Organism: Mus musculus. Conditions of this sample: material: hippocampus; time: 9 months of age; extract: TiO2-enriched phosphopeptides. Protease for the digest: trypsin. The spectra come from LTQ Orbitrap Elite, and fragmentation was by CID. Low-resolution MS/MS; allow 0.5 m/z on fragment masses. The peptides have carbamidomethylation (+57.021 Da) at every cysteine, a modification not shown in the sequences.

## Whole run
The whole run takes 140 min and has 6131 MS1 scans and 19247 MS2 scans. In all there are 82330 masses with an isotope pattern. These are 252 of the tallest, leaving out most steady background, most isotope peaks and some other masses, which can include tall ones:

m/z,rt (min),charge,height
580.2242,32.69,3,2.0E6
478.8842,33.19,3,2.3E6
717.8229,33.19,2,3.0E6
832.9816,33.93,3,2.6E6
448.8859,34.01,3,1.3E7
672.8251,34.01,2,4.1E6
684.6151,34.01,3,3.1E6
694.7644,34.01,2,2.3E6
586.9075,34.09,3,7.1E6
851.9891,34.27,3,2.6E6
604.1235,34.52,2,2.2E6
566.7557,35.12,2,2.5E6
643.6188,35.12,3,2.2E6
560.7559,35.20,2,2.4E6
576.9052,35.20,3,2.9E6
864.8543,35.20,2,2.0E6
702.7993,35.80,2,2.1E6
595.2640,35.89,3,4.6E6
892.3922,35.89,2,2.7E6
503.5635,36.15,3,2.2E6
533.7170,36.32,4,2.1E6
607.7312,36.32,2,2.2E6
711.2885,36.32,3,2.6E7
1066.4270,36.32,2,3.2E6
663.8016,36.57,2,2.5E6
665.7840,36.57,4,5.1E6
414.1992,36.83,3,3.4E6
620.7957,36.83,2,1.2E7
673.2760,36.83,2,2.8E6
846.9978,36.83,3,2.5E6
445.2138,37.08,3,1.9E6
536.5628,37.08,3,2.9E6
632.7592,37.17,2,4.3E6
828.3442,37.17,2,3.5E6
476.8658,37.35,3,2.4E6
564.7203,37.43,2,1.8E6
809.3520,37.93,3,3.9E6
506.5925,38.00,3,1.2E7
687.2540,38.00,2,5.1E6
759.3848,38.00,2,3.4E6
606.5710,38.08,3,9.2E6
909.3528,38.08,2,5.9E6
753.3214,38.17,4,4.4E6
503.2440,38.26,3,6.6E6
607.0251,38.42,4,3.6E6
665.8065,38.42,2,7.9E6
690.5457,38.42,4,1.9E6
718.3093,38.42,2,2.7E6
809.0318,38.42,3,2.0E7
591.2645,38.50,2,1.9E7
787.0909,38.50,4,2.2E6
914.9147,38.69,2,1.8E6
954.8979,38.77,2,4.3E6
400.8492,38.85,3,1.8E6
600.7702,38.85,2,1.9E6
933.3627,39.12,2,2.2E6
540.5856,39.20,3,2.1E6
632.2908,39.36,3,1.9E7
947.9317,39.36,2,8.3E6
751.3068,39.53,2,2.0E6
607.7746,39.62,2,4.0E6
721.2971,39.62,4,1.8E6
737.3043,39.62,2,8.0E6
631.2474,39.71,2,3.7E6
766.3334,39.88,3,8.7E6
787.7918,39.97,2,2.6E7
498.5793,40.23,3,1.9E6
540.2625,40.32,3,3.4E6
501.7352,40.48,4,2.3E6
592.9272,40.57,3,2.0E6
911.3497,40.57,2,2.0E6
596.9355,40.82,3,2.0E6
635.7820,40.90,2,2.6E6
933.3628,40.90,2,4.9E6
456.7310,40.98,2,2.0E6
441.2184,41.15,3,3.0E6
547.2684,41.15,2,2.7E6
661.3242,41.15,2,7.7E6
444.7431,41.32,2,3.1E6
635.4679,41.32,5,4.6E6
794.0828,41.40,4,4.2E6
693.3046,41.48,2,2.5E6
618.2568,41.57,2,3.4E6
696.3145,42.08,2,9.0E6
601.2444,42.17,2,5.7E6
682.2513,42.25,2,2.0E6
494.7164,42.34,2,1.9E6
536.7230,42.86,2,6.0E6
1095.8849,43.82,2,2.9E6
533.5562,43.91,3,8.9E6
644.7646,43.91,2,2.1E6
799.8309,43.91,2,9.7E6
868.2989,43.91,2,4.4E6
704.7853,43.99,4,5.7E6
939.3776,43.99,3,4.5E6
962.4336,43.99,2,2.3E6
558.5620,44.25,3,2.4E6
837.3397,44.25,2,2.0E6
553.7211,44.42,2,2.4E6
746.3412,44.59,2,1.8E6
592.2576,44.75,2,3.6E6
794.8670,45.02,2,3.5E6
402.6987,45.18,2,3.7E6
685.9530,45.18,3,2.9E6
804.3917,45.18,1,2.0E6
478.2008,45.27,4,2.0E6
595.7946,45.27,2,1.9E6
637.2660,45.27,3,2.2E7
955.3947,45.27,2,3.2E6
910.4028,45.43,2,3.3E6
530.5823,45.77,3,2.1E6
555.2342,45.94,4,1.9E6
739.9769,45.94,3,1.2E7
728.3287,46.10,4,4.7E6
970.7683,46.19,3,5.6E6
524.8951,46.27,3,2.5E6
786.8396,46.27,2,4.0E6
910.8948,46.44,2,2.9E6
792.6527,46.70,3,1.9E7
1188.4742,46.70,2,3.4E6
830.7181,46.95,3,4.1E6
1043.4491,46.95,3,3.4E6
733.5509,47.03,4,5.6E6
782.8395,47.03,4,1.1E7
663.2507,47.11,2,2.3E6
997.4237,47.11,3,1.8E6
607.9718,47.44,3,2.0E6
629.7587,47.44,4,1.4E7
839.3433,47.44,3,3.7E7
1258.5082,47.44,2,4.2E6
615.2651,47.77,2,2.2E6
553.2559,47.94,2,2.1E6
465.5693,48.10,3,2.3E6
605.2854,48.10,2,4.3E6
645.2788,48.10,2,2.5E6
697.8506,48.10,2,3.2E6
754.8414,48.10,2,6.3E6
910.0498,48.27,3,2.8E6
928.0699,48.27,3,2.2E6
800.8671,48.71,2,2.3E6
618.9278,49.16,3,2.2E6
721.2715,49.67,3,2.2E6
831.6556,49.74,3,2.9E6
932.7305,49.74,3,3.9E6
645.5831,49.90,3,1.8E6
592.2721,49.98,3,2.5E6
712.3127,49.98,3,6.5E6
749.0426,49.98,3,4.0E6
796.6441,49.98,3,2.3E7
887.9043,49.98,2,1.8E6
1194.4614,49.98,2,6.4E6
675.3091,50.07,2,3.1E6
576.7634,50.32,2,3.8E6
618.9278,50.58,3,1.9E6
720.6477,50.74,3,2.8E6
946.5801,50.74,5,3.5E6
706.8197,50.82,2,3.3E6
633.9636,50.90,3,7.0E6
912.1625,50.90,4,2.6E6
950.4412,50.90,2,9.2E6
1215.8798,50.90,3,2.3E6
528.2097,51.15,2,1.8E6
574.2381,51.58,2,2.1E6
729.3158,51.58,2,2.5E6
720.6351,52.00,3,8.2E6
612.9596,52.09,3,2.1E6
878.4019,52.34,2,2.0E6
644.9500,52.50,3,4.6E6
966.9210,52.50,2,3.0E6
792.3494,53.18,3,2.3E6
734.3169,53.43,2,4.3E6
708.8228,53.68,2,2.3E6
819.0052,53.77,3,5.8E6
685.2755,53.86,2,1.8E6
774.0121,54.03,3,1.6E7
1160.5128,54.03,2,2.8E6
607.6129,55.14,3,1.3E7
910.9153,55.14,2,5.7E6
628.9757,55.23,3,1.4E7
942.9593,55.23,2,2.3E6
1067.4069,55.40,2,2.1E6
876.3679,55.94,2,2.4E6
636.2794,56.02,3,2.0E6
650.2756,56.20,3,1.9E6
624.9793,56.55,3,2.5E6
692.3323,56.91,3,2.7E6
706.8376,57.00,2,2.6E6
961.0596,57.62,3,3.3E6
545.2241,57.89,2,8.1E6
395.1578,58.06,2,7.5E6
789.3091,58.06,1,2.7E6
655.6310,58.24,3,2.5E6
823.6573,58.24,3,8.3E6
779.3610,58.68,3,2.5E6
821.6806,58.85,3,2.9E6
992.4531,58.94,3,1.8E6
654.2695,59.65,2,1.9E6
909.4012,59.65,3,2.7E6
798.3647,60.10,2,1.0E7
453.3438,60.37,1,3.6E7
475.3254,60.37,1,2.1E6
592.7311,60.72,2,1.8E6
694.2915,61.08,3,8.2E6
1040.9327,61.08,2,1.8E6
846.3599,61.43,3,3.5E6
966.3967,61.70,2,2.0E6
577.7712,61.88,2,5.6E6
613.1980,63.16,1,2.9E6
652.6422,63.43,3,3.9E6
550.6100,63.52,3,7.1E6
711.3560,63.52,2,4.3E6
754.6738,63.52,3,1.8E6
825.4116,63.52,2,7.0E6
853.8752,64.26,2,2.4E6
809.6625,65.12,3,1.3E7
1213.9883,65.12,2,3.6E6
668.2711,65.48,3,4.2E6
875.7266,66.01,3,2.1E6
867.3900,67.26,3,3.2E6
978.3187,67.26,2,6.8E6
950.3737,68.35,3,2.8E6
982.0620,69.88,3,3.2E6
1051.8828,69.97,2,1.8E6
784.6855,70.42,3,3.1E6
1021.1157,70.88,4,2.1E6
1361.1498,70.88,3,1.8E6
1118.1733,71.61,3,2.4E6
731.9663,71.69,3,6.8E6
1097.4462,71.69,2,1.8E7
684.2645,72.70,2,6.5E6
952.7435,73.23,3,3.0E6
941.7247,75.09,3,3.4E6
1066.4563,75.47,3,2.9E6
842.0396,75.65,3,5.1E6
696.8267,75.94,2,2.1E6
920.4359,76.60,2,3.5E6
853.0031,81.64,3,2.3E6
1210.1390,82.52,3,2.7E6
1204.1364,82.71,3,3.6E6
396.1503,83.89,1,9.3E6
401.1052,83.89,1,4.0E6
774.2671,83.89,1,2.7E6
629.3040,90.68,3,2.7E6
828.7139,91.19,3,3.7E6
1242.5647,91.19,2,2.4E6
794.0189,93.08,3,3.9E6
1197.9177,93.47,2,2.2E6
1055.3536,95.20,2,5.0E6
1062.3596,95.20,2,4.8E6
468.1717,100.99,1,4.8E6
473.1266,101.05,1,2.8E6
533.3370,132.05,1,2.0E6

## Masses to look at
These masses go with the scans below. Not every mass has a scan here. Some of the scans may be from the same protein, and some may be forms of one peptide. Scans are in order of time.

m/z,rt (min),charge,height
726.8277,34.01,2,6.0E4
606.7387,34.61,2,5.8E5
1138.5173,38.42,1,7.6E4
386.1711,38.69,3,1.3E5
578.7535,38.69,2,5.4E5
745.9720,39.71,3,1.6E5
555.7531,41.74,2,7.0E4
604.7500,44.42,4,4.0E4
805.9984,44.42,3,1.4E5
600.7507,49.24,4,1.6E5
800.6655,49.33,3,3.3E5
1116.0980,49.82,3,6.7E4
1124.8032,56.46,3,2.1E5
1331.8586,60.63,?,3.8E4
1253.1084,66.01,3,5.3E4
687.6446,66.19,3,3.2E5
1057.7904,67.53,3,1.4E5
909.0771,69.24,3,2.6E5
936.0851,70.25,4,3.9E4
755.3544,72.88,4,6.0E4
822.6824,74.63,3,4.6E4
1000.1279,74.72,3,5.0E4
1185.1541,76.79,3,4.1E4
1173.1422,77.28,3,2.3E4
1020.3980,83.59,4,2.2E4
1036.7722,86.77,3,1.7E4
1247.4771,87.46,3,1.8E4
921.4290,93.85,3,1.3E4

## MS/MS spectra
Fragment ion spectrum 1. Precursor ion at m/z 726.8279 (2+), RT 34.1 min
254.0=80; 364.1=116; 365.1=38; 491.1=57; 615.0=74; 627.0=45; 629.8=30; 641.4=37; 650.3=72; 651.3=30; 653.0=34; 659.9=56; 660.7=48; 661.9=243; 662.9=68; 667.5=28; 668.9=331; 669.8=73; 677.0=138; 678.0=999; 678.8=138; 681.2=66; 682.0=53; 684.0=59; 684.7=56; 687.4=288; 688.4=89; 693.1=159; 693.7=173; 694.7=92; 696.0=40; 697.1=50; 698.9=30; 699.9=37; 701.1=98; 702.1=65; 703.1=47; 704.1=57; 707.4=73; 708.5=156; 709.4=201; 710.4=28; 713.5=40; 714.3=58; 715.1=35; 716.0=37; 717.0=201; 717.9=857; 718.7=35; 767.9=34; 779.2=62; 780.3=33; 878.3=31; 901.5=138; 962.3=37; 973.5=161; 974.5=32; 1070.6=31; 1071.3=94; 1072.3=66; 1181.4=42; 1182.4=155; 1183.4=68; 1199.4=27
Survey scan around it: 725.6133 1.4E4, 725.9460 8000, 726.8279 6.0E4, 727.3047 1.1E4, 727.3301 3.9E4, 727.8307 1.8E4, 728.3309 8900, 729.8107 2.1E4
Annotation: nothing assigned
Match: no confident match

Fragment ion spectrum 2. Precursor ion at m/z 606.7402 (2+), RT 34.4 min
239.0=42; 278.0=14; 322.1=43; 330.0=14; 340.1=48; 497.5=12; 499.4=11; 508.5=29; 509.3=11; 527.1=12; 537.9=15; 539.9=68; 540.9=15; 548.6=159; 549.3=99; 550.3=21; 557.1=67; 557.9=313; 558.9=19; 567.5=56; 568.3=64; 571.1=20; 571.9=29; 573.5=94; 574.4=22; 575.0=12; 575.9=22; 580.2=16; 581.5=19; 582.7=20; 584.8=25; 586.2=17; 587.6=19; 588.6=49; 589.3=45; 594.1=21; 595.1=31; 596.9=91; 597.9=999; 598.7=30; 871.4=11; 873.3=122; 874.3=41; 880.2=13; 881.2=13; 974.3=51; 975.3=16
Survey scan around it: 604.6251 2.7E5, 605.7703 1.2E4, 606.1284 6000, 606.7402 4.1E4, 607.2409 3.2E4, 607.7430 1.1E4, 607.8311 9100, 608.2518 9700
Annotation: 873.3: y(7)+; 974.3: y(8)+ +T; 239.0: b(2)+ +TH; 340.1: b(3)+ +T; 322.1: b(3)-H2O+; 871.4: b(8)-H3PO4+; 557.9: parent-H3PO4++; 597.9: parent-H2O++; 874.3: y(7)+ isotope; 975.3: y(8)+ isotope
Match: THTPS[+79.9663]PTS[+79.9663]PK (0.70) / THTPS[+79.9663]PT[+79.9663]SPK (0.10) / THTPSPT[+79.9663]S[+79.9663]PK (0.05)
Protein: Adenylyl cyclase-associated protein 2 (Cap2, Q9CYT6)

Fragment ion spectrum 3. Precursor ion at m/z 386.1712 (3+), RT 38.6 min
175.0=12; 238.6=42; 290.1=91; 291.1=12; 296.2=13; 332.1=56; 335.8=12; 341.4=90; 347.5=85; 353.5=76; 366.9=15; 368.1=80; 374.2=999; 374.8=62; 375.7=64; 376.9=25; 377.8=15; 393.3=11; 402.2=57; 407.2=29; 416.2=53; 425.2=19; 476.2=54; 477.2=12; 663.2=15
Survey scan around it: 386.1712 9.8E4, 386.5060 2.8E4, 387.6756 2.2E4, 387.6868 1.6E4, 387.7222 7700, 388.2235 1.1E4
Annotation: 290.1: y(2)+ +DR; 476.2: y(4)+ +SV; 238.6: y(4)++; 341.4: b(5)++; 332.1: b(5)-H2O++; 375.7: b(6)-H2O++; 477.2: y(4)+ isotope
Match: ERS[+79.9663]LDSVDR (0.99)
Protein: Disks large-associated protein 3 (Dlgap3, Q6PFD5)

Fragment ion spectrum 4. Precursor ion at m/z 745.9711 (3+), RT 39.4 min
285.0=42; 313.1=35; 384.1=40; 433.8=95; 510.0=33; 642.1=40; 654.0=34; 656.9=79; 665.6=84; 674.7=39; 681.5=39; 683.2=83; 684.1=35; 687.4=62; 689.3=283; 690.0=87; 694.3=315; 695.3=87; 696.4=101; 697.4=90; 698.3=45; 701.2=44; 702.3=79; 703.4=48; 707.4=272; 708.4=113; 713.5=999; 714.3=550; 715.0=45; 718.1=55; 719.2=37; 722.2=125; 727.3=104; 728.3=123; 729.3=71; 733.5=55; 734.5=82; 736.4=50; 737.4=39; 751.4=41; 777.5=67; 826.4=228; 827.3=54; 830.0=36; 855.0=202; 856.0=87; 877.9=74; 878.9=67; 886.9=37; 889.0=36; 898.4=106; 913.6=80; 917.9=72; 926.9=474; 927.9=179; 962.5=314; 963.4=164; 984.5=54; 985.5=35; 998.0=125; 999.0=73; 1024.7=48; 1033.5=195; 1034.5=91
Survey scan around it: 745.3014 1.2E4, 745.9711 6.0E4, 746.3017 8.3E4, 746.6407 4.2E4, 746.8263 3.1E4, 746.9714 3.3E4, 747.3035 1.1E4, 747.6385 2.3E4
Annotation: 433.8: y(7)++; 694.3: y(11)++; 826.4: y(13)++ +PS[+79.9663]; 855.0: y(14)++ +G; 898.4: y(15)++ +S; 926.9: y(16)++ +G; 962.5: y(17)++ +A; 998.0: y(18)++ +A; 689.3: y(19)+++ +A; 313.1: b(4)+; 384.1: b(5)+ +A; 734.5: b(15)++; 889.0: b(18)++ +GHD; 877.9: y(16)-H3PO4++; 913.6: y(17)-H3PO4++; 984.5: y(19)-H3PO4++; 1033.5: y(8)+ or y(19)++; 713.5: parent-H3PO4+++
Match: VAAAAGSGPS[+79.9663]PPCS[+79.9663]PGHDRER (0.98)
Protein: Phosphatidylinositol 4-kinase type 2-alpha (Pi4k2a, Q2TBE6)

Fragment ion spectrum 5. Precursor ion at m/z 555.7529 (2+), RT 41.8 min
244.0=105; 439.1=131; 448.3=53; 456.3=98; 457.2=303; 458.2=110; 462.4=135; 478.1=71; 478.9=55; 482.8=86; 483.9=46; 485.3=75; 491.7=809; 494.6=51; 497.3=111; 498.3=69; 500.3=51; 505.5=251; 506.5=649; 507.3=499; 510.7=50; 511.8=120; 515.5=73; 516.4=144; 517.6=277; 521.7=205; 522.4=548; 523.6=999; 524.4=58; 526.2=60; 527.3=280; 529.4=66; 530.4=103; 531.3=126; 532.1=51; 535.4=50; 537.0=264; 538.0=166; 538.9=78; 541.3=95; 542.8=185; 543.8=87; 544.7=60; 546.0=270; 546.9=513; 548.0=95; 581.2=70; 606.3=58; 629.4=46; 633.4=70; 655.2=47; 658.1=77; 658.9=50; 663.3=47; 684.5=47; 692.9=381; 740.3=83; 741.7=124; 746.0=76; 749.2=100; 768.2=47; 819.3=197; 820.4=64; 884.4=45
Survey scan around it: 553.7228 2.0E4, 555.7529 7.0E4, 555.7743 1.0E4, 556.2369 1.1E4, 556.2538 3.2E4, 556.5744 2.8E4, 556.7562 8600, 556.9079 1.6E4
Annotation: 633.4: y(4)+; 491.7: y(7)++ +DYA; 244.0: b(2)+ +KD; 478.1: b(4)+ +YA; 535.4: y(4)-H3PO4+; 884.4: y(7)-H3PO4+; 482.8: b(7)++ or y(7)-H2O++; 506.5: parent-H3PO4++; 546.9: parent-H2O++
Match: KDYARYS[+79.9663]K (0.80) / KDYARY[+79.9663]SK (0.05)
Protein: Transmembrane 9 superfamily member 3 (Tm9sf3, Q9ET30)

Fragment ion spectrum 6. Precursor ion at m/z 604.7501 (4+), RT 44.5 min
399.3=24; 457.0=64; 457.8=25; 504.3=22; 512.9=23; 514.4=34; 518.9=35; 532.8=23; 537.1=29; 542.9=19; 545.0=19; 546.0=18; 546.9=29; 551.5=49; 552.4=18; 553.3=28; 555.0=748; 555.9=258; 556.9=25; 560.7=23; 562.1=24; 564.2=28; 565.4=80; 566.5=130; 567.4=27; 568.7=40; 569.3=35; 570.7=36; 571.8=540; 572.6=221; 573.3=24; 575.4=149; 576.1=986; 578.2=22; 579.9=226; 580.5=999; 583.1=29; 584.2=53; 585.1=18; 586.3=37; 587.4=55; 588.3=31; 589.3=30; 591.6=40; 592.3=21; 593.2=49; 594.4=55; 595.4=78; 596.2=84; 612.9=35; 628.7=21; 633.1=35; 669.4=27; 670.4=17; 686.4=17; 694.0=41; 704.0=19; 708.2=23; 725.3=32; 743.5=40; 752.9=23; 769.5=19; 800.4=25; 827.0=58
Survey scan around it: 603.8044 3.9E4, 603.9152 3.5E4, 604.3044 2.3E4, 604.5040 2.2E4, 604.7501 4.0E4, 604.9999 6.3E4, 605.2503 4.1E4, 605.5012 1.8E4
Annotation: 669.4: y(6)+; 580.5: parent-H3PO4++++
Match: QDEM[+15.9949]DES[+79.9663]DDDLDDKPSPIKK (0.98)
Protein: Arf-GAP with SH3 domain, ANK repeat and PH domain-containing protein 1 (Asap1, Q9QWY8)

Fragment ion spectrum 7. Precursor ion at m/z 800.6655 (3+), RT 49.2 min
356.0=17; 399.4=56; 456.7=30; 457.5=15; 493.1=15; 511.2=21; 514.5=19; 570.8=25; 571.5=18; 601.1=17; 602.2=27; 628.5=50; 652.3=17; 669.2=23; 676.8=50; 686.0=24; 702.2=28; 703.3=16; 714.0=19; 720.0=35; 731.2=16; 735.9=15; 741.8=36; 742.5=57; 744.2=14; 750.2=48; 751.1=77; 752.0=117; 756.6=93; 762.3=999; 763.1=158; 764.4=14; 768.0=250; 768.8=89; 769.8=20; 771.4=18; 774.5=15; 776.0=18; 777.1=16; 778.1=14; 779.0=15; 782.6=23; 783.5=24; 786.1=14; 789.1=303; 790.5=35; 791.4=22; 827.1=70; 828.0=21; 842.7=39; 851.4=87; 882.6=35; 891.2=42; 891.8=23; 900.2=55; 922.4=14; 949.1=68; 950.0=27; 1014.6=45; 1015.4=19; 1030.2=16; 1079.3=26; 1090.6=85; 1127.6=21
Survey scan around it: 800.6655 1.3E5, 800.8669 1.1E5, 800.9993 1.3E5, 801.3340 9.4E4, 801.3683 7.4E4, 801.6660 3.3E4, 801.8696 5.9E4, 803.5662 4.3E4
Annotation: 399.4: y(7)++; 570.8: y(10)++ +LDD; 628.5: y(11)++ +D; 686.0: y(12)++ +D; 827.1: y(14)++ +S[+79.9663]D; 949.1: y(16)++ +DE; 842.7: y(15)-H3PO4++; 900.2: y(16)-H3PO4++; 602.2: b(5)-NH3+; 752.0: b(19)+++ or y(19)-H2O+++; 768.0: parent-H3PO4+++
Match: QDEMDES[+79.9663]DDDLDDKPSPIKK (0.98)
Protein: Arf-GAP with SH3 domain, ANK repeat and PH domain-containing protein 1 (Asap1, Q9QWY8)

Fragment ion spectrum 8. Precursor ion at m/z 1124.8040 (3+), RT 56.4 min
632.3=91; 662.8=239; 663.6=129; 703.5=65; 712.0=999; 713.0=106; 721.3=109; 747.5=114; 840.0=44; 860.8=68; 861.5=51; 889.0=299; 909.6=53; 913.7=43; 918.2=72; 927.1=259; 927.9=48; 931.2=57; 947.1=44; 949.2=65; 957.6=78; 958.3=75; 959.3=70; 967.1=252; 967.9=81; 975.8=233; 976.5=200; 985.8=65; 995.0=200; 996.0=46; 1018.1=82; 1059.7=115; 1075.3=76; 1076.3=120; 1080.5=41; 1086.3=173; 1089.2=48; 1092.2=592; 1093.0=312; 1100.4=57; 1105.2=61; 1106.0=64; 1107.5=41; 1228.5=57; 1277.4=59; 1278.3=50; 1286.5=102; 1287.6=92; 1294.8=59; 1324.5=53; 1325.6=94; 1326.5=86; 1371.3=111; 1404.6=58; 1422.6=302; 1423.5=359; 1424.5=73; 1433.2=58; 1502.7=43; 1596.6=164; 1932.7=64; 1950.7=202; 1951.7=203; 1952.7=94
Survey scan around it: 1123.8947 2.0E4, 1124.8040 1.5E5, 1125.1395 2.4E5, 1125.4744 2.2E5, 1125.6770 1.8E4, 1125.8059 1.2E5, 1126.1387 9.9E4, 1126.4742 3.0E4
Annotation: 721.3: y(7)+; 1228.5: y(12)+; 1325.6: y(13)+ +P; 1422.6: y(14)+ +P; 712.0: y(14)++; 747.5: y(15)++ +A; 889.0: y(18)++ +GPE; 995.0: y(20)++ +PD; 1371.3: y(28)++; 632.3: b(6)+; 1075.3: b(11)+; 1596.6: b(16)+; 1950.7: b(20)+; 861.5: y(9)-H3PO4+; 1324.5: y(14)-H3PO4+; 1404.6: y(14)-H2O+; 662.8: y(14)-H3PO4++; 840.0: y(18)-H3PO4++; 1100.4: y(23)-H3PO4++; 1286.5: b(14)-H3PO4+; 1932.7: b(20)-H2O+; 927.1: b(20)-H3PO4++; 1277.4: b(27)-H3PO4++; 1423.5: b(29)-H2O++; 1502.7: b(31)-H2O++; 975.8: b(20)++ or b(21)-H3PO4++; 1093.0: b(23)-H2O++ or b(23)-NH3++; 1092.2: parent-H3PO4+++; 1287.6: b(14)-H3PO4+ isotope; 1951.7: b(20)+ isotope
Match: SSTEARPGTSTAGT[+79.9663]PDGPEAPPGPDAS[+79.9663]PDASFGK (0.55) / SSTEARPGTS[+79.9663]TAGTPDGPEAPPGPDAS[+79.9663]PDASFGK (0.15) / SSTEARPGTST[+79.9663]AGTPDGPEAPPGPDAS[+79.9663]PDASFGK (0.05) / SSTEARPGT[+79.9663]STAGTPDGPEAPPGPDAS[+79.9663]PDASFGK (0.05)
Protein: Membrane-associated phosphatidylinositol transfer protein 1 (Pitpnm1, O35954)

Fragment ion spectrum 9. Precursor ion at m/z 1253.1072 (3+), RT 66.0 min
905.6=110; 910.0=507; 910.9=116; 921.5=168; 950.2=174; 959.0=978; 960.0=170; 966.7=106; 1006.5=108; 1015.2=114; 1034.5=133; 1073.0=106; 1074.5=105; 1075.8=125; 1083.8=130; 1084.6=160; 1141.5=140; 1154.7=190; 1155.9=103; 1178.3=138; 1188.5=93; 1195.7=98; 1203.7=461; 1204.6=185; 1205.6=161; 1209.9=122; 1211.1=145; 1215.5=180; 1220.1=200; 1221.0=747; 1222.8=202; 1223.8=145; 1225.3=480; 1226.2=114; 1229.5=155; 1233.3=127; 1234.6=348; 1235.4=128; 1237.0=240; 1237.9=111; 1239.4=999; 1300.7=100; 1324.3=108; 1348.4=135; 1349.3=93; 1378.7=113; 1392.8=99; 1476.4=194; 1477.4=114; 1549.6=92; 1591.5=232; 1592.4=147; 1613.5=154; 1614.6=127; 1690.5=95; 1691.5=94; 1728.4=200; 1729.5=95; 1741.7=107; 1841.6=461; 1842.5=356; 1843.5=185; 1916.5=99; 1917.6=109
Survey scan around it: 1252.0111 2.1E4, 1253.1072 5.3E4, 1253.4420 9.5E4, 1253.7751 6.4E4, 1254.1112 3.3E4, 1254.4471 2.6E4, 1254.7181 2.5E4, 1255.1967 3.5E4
Annotation: 1233.3: y(10)+; 1348.4: y(11)+ +D; 1476.4: y(13)+ +GA; 1591.5: y(14)+ +D; 1690.5: y(15)+ +V; 1916.5: y(17)+ +PE; 959.0: y(17)++; 1015.2: y(18)++ +L; 1073.0: y(19)++ +D; 1613.5: b(14)+; 1728.4: b(15)+ +D; 1841.6: b(16)+ +L; 921.5: b(16)++; 1034.5: b(18)++ +PE; 1083.8: b(19)++ +V; 1141.5: b(20)++ +D; 1741.7: b(31)++; 910.0: y(17)-H3PO4++ or y(16)++; 1349.3: y(11)+ isotope; 1477.4: y(13)+ isotope; 1592.4: y(14)+ isotope; 1614.6: b(14)+ isotope; 1691.5: y(15)+ isotope; 1729.5: b(15)+ isotope; 1842.5: b(16)+ isotope; 1917.6: y(17)+ isotope
Match: FSEM[+15.9949]M[+15.9949]DHMGGDEDVDLPEVDGADDDS[+79.9663]QDSDDEK (0.30) / FSEM[+15.9949]M[+15.9949]DHMGGDEDVDLPEVDGADDDSQDS[+79.9663]DDEK (0.25) / FSEMM[+15.9949]DHM[+15.9949]GGDEDVDLPEVDGADDDS[+79.9663]QDSDDEK (0.15) / FSEM[+15.9949]MDHM[+15.9949]GGDEDVDLPEVDGADDDS[+79.9663]QDSDDEK (0.15)
Protein: Prostaglandin E synthase 3 (Ptges3, Q9R0Q7)

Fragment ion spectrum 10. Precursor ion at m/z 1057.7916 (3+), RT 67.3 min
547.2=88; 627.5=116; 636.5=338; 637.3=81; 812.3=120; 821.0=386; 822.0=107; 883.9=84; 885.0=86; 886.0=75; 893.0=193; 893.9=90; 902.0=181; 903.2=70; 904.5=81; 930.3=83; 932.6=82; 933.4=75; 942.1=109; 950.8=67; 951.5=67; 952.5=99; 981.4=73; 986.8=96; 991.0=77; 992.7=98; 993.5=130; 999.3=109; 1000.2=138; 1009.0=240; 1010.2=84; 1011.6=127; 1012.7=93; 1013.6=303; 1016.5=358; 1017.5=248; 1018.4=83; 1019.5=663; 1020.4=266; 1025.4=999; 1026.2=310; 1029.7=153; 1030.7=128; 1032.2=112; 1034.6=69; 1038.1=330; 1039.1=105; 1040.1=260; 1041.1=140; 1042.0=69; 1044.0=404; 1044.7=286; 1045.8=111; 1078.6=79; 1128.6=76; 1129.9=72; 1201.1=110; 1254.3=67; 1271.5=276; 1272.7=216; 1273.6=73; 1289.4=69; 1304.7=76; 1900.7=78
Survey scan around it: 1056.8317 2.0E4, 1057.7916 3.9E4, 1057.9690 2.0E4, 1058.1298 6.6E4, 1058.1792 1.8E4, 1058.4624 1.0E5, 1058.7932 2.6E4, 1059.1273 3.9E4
Annotation: 547.2: y(5)+; 1016.5: y(9)+; 1271.5: y(12)+ +PGT; 636.5: y(12)++; 821.0: y(16)++; 904.5: y(17)++ +S[+79.9663]; 1038.1: y(20)++ +PLG; 930.3: b(8)+; 1900.7: b(17)+; 883.9: y(18)-H3PO4++; 1129.9: y(22)-H3PO4++; 902.0: b(17)-H3PO4++; 942.1: b(17)-H2O++; 999.3: b(18)++ or b(9)-H3PO4+; 1029.7: b(20)-H3PO4++ or y(20)-NH3++; 1025.4: parent-H3PO4+++; 1017.5: y(9)+ isotope; 1272.7: y(12)+ isotope
Match: EESLAREDS[+79.9663]PLGS[+79.9663]PGSQPGTPDEQPVFGK (0.75) / EES[+79.9663]LAREDSPLGS[+79.9663]PGSQPGTPDEQPVFGK (0.10)
Protein: Ermin (Ermn, Q5EBJ4)

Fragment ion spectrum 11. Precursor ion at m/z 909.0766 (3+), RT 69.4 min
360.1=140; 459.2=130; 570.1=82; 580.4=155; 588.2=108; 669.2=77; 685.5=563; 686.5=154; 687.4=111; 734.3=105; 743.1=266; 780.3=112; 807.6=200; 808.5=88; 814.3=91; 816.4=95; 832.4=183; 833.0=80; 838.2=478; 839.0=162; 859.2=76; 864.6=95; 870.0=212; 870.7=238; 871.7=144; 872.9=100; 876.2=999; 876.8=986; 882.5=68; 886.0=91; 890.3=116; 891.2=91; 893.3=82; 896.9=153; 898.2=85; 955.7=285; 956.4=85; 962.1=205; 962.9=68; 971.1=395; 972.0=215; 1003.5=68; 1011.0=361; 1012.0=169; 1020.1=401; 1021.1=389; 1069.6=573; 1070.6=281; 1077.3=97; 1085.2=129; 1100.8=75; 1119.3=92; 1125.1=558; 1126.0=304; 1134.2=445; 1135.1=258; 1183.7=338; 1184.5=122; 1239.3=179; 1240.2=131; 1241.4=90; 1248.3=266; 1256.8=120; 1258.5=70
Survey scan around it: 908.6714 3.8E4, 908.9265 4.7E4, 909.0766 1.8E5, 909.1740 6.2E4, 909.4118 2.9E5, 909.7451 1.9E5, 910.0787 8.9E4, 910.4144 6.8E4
Annotation: 780.3: y(7)+; 580.4: y(10)++ +LEH; 685.5: y(12)++ +PI; 743.1: y(13)++ +D; 807.6: y(14)++ +E; 955.7: y(16)++ +S[+79.9663]E; 1020.1: y(17)++ +E; 1069.6: y(18)++ +V; 1134.2: y(19)++ +E; 1183.7: y(20)++ +V; 1248.3: y(21)++ +E; 360.1: b(3)+ +TEE; 459.2: b(4)+ +V; 588.2: b(5)+ +E; 816.4: b(7)+ +VE; 971.1: y(17)-H3PO4++; 1085.2: y(19)-H3PO4++; 669.2: b(6)-H2O+; 1258.5: b(11)-H3PO4+; 876.8: parent-H3PO4+++
Match: TEEVEVES[+79.9663]EEDPILEHPPENPVK (0.99)
Protein: Protein IMPACT (Impact, O55091)

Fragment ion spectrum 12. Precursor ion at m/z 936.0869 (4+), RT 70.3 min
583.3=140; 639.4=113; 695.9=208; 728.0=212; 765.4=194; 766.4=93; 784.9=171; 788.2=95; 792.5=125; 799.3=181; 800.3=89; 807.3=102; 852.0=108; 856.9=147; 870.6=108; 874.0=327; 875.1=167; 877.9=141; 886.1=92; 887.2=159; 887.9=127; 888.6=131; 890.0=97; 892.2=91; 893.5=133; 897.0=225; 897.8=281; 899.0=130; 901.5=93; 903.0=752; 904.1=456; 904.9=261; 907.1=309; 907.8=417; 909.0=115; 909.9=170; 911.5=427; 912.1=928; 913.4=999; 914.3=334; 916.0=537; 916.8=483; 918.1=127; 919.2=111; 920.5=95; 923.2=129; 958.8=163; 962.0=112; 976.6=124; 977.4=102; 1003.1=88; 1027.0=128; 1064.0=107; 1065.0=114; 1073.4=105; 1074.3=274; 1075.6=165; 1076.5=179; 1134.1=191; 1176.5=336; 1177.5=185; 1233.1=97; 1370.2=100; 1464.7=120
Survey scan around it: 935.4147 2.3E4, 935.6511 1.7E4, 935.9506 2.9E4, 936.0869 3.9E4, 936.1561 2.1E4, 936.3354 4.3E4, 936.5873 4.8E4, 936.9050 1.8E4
Annotation: 788.2: y(6)+; 916.0: y(7)+ +Q; 958.8: y(17)++; 799.3: b(14)++; 856.9: b(15)++ +D; 913.4: b(16)++ +L; 962.0: b(17)++ +P; 1370.2: b(25)++; 911.5: parent-H3PO4++++
Match: FSEMMDHM[+15.9949]GGDEDVDLPEVDGADDDSQDS[+79.9663]DDEK (0.30) / FSEM[+15.9949]MDHMGGDEDVDLPEVDGADDDSQDS[+79.9663]DDEK (0.25) / FSEMM[+15.9949]DHMGGDEDVDLPEVDGADDDSQDS[+79.9663]DDEK (0.25) / FSEMMDHM[+15.9949]GGDEDVDLPEVDGADDDS[+79.9663]QDSDDEK (0.05)
Protein: Prostaglandin E synthase 3 (Ptges3, Q9R0Q7)

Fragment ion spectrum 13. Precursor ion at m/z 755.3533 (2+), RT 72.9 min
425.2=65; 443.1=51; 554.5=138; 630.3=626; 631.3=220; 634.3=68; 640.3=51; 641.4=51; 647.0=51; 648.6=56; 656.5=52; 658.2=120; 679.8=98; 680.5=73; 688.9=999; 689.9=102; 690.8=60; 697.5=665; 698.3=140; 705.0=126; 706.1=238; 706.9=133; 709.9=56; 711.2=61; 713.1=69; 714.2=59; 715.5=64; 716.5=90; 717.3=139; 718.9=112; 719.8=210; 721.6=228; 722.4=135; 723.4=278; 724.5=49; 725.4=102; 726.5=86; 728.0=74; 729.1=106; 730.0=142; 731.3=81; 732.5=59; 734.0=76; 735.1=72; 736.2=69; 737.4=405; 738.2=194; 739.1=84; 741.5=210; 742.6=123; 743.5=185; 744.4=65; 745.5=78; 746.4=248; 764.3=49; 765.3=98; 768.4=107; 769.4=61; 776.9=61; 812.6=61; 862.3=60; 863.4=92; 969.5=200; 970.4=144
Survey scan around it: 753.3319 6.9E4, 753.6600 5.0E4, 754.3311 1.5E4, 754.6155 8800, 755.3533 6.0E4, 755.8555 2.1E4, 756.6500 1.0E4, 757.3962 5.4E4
Annotation: 630.3: y(5)+; 743.5: y(6)+ +L; 969.5: y(8)+ +PE; 725.4: y(6)-H2O+; 443.1: b(5)-H3PO4+; 862.3: b(8)-H2O+; 863.4: b(8)-NH3+; 746.4: parent-H2O++; 631.3: y(5)+ isotope; 744.4: y(6)+ isotope; 970.4: y(8)+ isotope
Match: QGTSS[+79.9663]PELPTWVK (0.60) / QGTS[+79.9663]SPELPTWVK (0.20) / QGT[+79.9663]SSPELPTWVK (0.10)
Protein: Paralemmin-3 (Palm3, A2TJV2)

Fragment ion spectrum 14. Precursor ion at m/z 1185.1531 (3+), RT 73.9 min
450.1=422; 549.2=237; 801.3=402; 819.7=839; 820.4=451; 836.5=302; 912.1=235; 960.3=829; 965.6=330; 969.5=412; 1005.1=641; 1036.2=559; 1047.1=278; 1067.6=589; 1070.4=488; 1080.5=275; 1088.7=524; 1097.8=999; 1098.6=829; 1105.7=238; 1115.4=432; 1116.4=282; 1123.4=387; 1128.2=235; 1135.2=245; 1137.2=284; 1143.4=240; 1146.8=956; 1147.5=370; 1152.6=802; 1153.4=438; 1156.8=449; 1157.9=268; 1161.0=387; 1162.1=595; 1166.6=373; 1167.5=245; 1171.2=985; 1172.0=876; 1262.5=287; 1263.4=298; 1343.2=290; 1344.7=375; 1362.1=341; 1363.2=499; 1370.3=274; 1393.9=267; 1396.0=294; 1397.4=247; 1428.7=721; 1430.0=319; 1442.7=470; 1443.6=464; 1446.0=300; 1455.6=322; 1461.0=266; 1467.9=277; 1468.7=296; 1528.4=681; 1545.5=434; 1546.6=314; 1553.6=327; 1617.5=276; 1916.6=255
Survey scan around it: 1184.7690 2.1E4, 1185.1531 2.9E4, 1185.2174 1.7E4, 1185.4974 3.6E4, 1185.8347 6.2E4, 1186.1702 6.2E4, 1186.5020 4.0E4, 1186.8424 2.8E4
Annotation: 1397.4: y(23)++; 1146.8: y(29)+++; 1553.6: b(14)+; 1047.1: b(18)++; 1468.7: a(13)+; 1461.0: y(12)+ or y(24)++
Match: DNGGCQQDCVNTFGSYECQCRSGFVLHDNK via the M+1 peak (0.30) / DN[+0.9840]GGCQQDCVNTFGSYECQCRSGFVLHDNK (0.10)
Protein: Bone morphogenetic protein 1 (Bmp1, P98063), if the peptide is right

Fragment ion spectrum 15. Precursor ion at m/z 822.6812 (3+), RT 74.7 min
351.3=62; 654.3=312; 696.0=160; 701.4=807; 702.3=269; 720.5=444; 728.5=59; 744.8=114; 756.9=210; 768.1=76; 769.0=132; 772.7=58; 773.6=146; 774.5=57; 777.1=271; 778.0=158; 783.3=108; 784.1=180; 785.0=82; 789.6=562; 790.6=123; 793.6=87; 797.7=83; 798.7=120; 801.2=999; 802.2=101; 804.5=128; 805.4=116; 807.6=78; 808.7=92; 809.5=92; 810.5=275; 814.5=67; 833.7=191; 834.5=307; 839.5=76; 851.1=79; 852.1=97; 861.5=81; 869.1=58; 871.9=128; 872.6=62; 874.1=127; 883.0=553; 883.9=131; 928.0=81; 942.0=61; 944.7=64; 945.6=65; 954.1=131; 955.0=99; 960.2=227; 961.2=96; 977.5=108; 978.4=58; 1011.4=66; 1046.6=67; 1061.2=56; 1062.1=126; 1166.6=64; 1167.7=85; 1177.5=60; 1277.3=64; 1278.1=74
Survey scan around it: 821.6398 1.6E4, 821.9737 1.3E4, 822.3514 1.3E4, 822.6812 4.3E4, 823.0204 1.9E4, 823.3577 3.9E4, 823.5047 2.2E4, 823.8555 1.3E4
Annotation: 701.4: y(6)+; 351.3: y(6)++; 814.5: y(7)+ +I; 977.5: y(8)+ +Y; 851.1: b(8)+; 744.8: b(13)++; 883.0: b(15)++ +YI; 1277.3: b(12)-H3PO4+; 696.0: b(13)-H3PO4++; 1046.6: b(19)-H3PO4++; 789.6: parent-H3PO4+++; 702.3: y(6)+ isotope; 978.4: y(8)+ isotope
Match: HS[+79.9663]SATESADS[+79.9663]IEIYIPEAQTR via the M+1 peak (0.15) / HSSATES[+79.9663]ADS[+79.9663]IEIYIPEAQTR via the M+1 peak (0.15) / HSS[+79.9663]ATESADS[+79.9663]IEIYIPEAQTR via the M+1 peak (0.15) / HSSAT[+79.9663]ESADS[+79.9663]IEIYIPEAQTR via the M+1 peak (0.10)
Protein: Disks large-associated protein 3 (Dlgap3, Q6PFD5), if the peptide is right

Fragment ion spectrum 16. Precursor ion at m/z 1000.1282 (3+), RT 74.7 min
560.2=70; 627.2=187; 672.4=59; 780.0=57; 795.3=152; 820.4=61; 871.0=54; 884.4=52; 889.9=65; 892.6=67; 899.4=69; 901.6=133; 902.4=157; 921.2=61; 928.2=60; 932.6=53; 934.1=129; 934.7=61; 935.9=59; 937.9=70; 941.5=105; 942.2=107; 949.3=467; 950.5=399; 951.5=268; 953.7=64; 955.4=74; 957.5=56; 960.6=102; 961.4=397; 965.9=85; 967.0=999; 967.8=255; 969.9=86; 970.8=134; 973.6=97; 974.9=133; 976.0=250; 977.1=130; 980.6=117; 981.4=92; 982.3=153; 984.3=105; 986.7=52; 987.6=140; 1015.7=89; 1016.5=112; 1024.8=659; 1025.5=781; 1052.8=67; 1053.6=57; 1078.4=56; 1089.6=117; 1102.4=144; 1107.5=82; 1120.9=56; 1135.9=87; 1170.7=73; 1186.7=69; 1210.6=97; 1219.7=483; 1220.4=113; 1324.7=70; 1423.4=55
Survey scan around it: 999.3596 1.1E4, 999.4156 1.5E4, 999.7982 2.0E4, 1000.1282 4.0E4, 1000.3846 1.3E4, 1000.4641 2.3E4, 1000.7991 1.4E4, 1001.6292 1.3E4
Annotation: 627.2: y(7)+; 795.3: y(9)+ +PA; 672.4: y(15)++; 892.6: y(19)++; 928.2: y(20)++ +A; 1024.8: y(22)++ +PP; 1089.6: y(23)++ +E; 1219.7: y(25)++ +PY; 1324.7: y(27)++ +PL; 560.2: b(5)+; 820.4: b(7)+ +PY; 949.3: b(8)+ +E; 1102.4: b(21)++; 976.0: y(22)-H3PO4++; 1170.7: y(25)-H3PO4++; 1210.6: y(25)-H2O++; 967.0: parent-H3PO4+++
Match: EGYPLPYEPPATDGS[+79.9663]PGPTPVPAPGPGSGR via the M+1 peak (0.75) / EGYPLPYEPPAT[+79.9663]DGSPGPTPVPAPGPGSGR via the M+1 peak (0.15)
Protein: Disks large-associated protein 3 (Dlgap3, Q6PFD5)

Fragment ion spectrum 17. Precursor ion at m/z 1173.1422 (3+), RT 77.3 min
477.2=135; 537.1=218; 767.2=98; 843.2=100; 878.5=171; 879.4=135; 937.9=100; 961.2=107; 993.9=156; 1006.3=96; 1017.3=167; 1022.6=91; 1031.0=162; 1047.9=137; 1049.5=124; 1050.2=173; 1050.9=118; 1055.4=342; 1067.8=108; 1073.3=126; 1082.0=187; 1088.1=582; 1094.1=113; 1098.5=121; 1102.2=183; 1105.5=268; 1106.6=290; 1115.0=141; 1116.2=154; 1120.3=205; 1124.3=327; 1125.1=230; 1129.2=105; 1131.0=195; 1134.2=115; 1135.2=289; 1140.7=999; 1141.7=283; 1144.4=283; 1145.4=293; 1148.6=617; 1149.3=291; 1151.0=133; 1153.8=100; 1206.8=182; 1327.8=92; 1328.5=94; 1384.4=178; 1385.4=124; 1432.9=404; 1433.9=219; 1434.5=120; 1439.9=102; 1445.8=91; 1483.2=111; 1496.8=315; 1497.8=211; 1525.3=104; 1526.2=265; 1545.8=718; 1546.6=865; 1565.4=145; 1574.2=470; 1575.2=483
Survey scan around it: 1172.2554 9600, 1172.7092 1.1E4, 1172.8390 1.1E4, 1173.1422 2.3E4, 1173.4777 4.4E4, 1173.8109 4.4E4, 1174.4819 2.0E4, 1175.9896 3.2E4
Annotation: 537.1: y(5)+; 767.2: y(7)+ +TE; 477.2: y(9)++ +AD; 878.5: y(16)++; 993.9: y(18)++ +DD; 1105.5: y(20)++ +S[+79.9663]G; 1206.8: y(22)++ +SD; 1327.8: y(24)++ +EL; 1384.4: y(25)++ +L; 1432.9: y(26)++ +P; 1545.8: y(28)++ +PE; 1031.0: y(28)+++; 1574.2: y(29)++ +G; 1106.6: b(11)+; 1525.3: y(29)-H3PO4++; 1526.2: b(30)-H3PO4++; 1496.8: y(28)-H3PO4++ or y(27)++; 1140.7: parent-H3PO4+++
Match: GAELGPEPLELSDS[+79.9663]GDDAGWEDEDADTEPAHGR (0.65) / GAELGPEPLELS[+79.9663]DSGDDAGWEDEDADTEPAHGR (0.25)
Protein: Protein arginine N-methyltransferase 3 (Prmt3, Q922H1)

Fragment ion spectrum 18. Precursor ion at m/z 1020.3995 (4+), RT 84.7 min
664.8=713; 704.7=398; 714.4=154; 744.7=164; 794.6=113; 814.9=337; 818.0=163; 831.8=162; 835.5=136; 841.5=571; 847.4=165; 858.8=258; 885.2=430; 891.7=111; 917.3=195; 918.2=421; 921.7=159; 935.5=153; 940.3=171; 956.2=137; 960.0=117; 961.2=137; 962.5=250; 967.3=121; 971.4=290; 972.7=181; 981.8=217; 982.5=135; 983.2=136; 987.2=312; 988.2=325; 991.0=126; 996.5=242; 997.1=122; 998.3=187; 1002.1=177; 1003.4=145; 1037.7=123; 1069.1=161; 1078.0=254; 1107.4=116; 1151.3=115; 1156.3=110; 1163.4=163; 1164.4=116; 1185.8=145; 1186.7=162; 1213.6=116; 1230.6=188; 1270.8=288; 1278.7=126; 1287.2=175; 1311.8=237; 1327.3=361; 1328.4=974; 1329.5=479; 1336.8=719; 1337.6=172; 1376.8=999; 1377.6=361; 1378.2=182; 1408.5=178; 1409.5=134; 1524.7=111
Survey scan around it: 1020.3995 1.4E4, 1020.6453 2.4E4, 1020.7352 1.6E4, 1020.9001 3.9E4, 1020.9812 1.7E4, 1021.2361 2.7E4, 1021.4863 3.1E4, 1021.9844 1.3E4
Annotation: 1163.4: b(12)+; 1327.3: b(27)++; 847.4: y(7)-H2O+; 987.2: b(20)-H3PO4++; 1278.7: b(27)-H3PO4++; 1408.5: y(13)-NH3+ or b(30)-H3PO4++
Match: DAEEALDSFGGAPLDNS[+79.9663]ADDADADGPGDSGDGEDELEMTK (0.30) / DAEEALDS[+79.9663]FGGAPLDNSADDADADGPGDSGDGEDELEMTK (0.20) / DAEEALDSFGGAPLDNSADDADADGPGDS[+79.9663]GDGEDELEMTK (0.05)
Protein: Voltage-gated potassium channel KCNC1 (Kcnc1, P15388), if the peptide is right

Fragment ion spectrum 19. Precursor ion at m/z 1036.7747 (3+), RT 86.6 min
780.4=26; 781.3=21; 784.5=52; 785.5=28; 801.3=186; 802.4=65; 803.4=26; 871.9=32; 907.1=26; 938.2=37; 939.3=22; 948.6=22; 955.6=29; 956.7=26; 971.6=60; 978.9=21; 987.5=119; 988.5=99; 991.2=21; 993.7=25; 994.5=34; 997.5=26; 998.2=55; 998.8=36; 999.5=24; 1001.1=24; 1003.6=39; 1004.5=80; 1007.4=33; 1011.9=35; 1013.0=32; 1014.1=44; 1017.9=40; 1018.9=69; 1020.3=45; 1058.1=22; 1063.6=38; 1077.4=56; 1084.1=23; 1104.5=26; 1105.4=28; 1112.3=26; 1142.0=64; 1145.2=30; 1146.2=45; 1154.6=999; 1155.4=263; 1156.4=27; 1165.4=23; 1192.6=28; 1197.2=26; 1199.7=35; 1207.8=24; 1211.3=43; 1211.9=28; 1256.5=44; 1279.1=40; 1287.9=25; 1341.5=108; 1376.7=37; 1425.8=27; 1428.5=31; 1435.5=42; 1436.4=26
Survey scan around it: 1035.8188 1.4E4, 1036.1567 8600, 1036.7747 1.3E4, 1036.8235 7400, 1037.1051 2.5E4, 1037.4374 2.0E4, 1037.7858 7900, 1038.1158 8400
Annotation: 994.5: y(8)+; 1154.6: y(20)++; 1341.5: y(23)++ +PYI; 801.3: b(7)+; 1199.7: b(11)+; 802.4: b(7)+ isotope
Match: NLEAPYIPDVSS[+79.9663]PSDTSNFDVDDDM[+15.9949]LR (0.70) / NLEAPYIPDVSSPSDTS[+79.9663]NFDVDDDM[+15.9949]LR (0.10) / NLEAPYIPDVS[+79.9663]SPSDTSNFDVDDDM[+15.9949]LR (0.05)
Protein: Serine/threonine-protein kinase MRCK beta (Cdc42bpb, Q7TT50)

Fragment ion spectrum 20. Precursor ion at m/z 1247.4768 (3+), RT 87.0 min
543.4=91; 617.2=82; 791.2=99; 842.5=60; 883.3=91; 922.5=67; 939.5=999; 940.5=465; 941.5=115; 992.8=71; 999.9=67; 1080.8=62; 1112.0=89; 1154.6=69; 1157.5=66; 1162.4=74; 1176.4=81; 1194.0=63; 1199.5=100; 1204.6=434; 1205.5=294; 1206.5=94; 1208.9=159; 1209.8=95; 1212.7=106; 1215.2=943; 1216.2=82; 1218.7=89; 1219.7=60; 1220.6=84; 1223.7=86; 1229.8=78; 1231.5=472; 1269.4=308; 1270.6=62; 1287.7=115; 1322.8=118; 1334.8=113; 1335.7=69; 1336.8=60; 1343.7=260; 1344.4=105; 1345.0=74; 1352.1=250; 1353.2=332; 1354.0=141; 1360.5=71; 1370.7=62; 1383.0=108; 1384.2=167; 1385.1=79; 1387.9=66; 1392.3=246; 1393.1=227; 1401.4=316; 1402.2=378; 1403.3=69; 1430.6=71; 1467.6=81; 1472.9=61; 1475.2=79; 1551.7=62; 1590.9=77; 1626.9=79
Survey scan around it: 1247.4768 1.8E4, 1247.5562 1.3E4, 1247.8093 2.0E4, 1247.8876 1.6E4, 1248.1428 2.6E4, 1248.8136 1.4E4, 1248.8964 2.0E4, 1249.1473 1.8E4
Annotation: nothing assigned
Match: unknown

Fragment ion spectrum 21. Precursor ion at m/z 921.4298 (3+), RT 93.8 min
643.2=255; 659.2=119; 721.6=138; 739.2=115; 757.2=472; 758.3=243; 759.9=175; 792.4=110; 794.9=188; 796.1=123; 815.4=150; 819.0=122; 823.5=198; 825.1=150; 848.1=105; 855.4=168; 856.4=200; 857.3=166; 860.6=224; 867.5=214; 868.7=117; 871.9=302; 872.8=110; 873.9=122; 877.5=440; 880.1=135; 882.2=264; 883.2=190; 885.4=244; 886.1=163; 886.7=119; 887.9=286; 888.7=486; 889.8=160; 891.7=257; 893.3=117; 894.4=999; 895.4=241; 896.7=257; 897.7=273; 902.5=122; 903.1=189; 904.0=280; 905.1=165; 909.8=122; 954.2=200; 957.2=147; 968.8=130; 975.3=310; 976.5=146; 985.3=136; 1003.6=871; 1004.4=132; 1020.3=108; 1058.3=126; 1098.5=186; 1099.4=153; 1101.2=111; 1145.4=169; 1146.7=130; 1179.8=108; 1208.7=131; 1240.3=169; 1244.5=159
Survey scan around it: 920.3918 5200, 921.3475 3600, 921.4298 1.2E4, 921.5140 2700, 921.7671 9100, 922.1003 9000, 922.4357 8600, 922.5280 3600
Annotation: 643.2: y(6)+; 856.4: y(8)+ +VN; 1098.5: y(10)+ +EI; 894.4: y(16)++; 757.2: b(8)+; 975.3: b(10)+ +AF; 1208.7: b(23)++; 659.2: b(8)-H3PO4+; 957.2: b(10)-H2O+; 1003.6: y(18)++ or b(19)++; 888.7: parent-H3PO4+++; 758.3: b(8)+ isotope; 1099.4: y(10)+ isotope
Match: SSGTAS[+79.9663]SVAFT[+79.9663]PLQGLEIVNPQAAEK (0.30) / S[+79.9663]SGTASSVAFT[+79.9663]PLQGLEIVNPQAAEK (0.25) / SS[+79.9663]GTASSVAFT[+79.9663]PLQGLEIVNPQAAEK (0.15) / SSGTASS[+79.9663]VAFT[+79.9663]PLQGLEIVNPQAAEK (0.10)
Protein: U4/U6 small nuclear ribonucleoprotein Prp31 (Prpf31, Q8CCF0), if the peptide is right

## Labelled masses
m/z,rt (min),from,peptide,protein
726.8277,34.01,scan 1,unlabelled,-
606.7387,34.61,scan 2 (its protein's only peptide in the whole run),THTPS[+79.9663]PTS[+79.9663]PK (site uncertain),Cap2 (rests on one peptide)
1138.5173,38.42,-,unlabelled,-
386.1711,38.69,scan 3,ERS[+79.9663]LDSVDR,Dlgap3
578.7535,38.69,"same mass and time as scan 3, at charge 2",ERS[+79.9663]LDSVDR,Dlgap3
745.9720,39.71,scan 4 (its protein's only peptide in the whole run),VAAAAGSGPS[+79.9663]PPCS[+79.9663]PGHDRER,Pi4k2a (rests on one peptide)
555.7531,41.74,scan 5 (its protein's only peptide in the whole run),KDYARYS[+79.9663]K (site uncertain),Tm9sf3 (rests on one peptide)
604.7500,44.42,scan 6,QDEM[+15.9949]DES[+79.9663]DDDLDDKPSPIKK,Asap1
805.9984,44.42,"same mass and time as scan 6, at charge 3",QDEM[+15.9949]DES[+79.9663]DDDLDDKPSPIKK,Asap1
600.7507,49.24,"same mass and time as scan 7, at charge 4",QDEMDES[+79.9663]DDDLDDKPSPIKK,Asap1
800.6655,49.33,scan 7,QDEMDES[+79.9663]DDDLDDKPSPIKK,Asap1
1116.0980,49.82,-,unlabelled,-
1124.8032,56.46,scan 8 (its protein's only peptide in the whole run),SSTEARPGTSTAGT[+79.9663]PDGPEAPPGPDAS[+79.9663]PDASFGK (site uncertain),Pitpnm1 (rests on one peptide)
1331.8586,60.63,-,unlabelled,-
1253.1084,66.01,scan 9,FSEM[+15.9949]M[+15.9949]DHMGGDEDVDLPEVDGADDDS[+79.9663]QDSDDEK (site uncertain),Ptges3
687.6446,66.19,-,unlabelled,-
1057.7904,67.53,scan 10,EESLAREDS[+79.9663]PLGS[+79.9663]PGSQPGTPDEQPVFGK (site uncertain),Ermn
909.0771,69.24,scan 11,TEEVEVES[+79.9663]EEDPILEHPPENPVK,Impact
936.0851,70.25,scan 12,FSEMMDHM[+15.9949]GGDEDVDLPEVDGADDDSQDS[+79.9663]DDEK (site uncertain),Ptges3
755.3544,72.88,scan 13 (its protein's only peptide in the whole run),QGTSS[+79.9663]PELPTWVK (site uncertain),Palm3 (rests on one peptide)
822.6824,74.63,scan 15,HS[+79.9663]SATESADS[+79.9663]IEIYIPEAQTR via the M+1 peak (only a guess),"Dlgap3, if the peptide is right"
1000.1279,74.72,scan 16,EGYPLPYEPPATDGS[+79.9663]PGPTPVPAPGPGSGR via the M+1 peak (site uncertain),Dlgap3
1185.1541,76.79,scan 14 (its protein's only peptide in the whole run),DNGGCQQDCVNTFGSYECQCRSGFVLHDNK via the M+1 peak (only a guess),"Bmp1, if the peptide is right (rests on one peptide)"
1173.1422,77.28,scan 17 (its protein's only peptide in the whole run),GAELGPEPLELSDS[+79.9663]GDDAGWEDEDADTEPAHGR (site uncertain),Prmt3 (rests on one peptide)
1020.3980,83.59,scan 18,DAEEALDSFGGAPLDNS[+79.9663]ADDADADGPGDSGDGEDELEMTK (only a guess),"Kcnc1, if the peptide is right"
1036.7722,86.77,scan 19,NLEAPYIPDVSS[+79.9663]PSDTSNFDVDDDM[+15.9949]LR (site uncertain),Cdc42bpb
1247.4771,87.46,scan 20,unlabelled,-
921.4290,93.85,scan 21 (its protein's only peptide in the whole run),SSGTAS[+79.9663]SVAFT[+79.9663]PLQGLEIVNPQAAEK (only a guess),"Prpf31, if the peptide is right (rests on one peptide)"

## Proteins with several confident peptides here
- Scans 3 and 16: 2 peptides of Disks large-associated protein 3 (Dlgap3, Q6PFD5). These scans cover residues 739-768 and 928-936 of its 977 residues. Scan 15 may belong here too.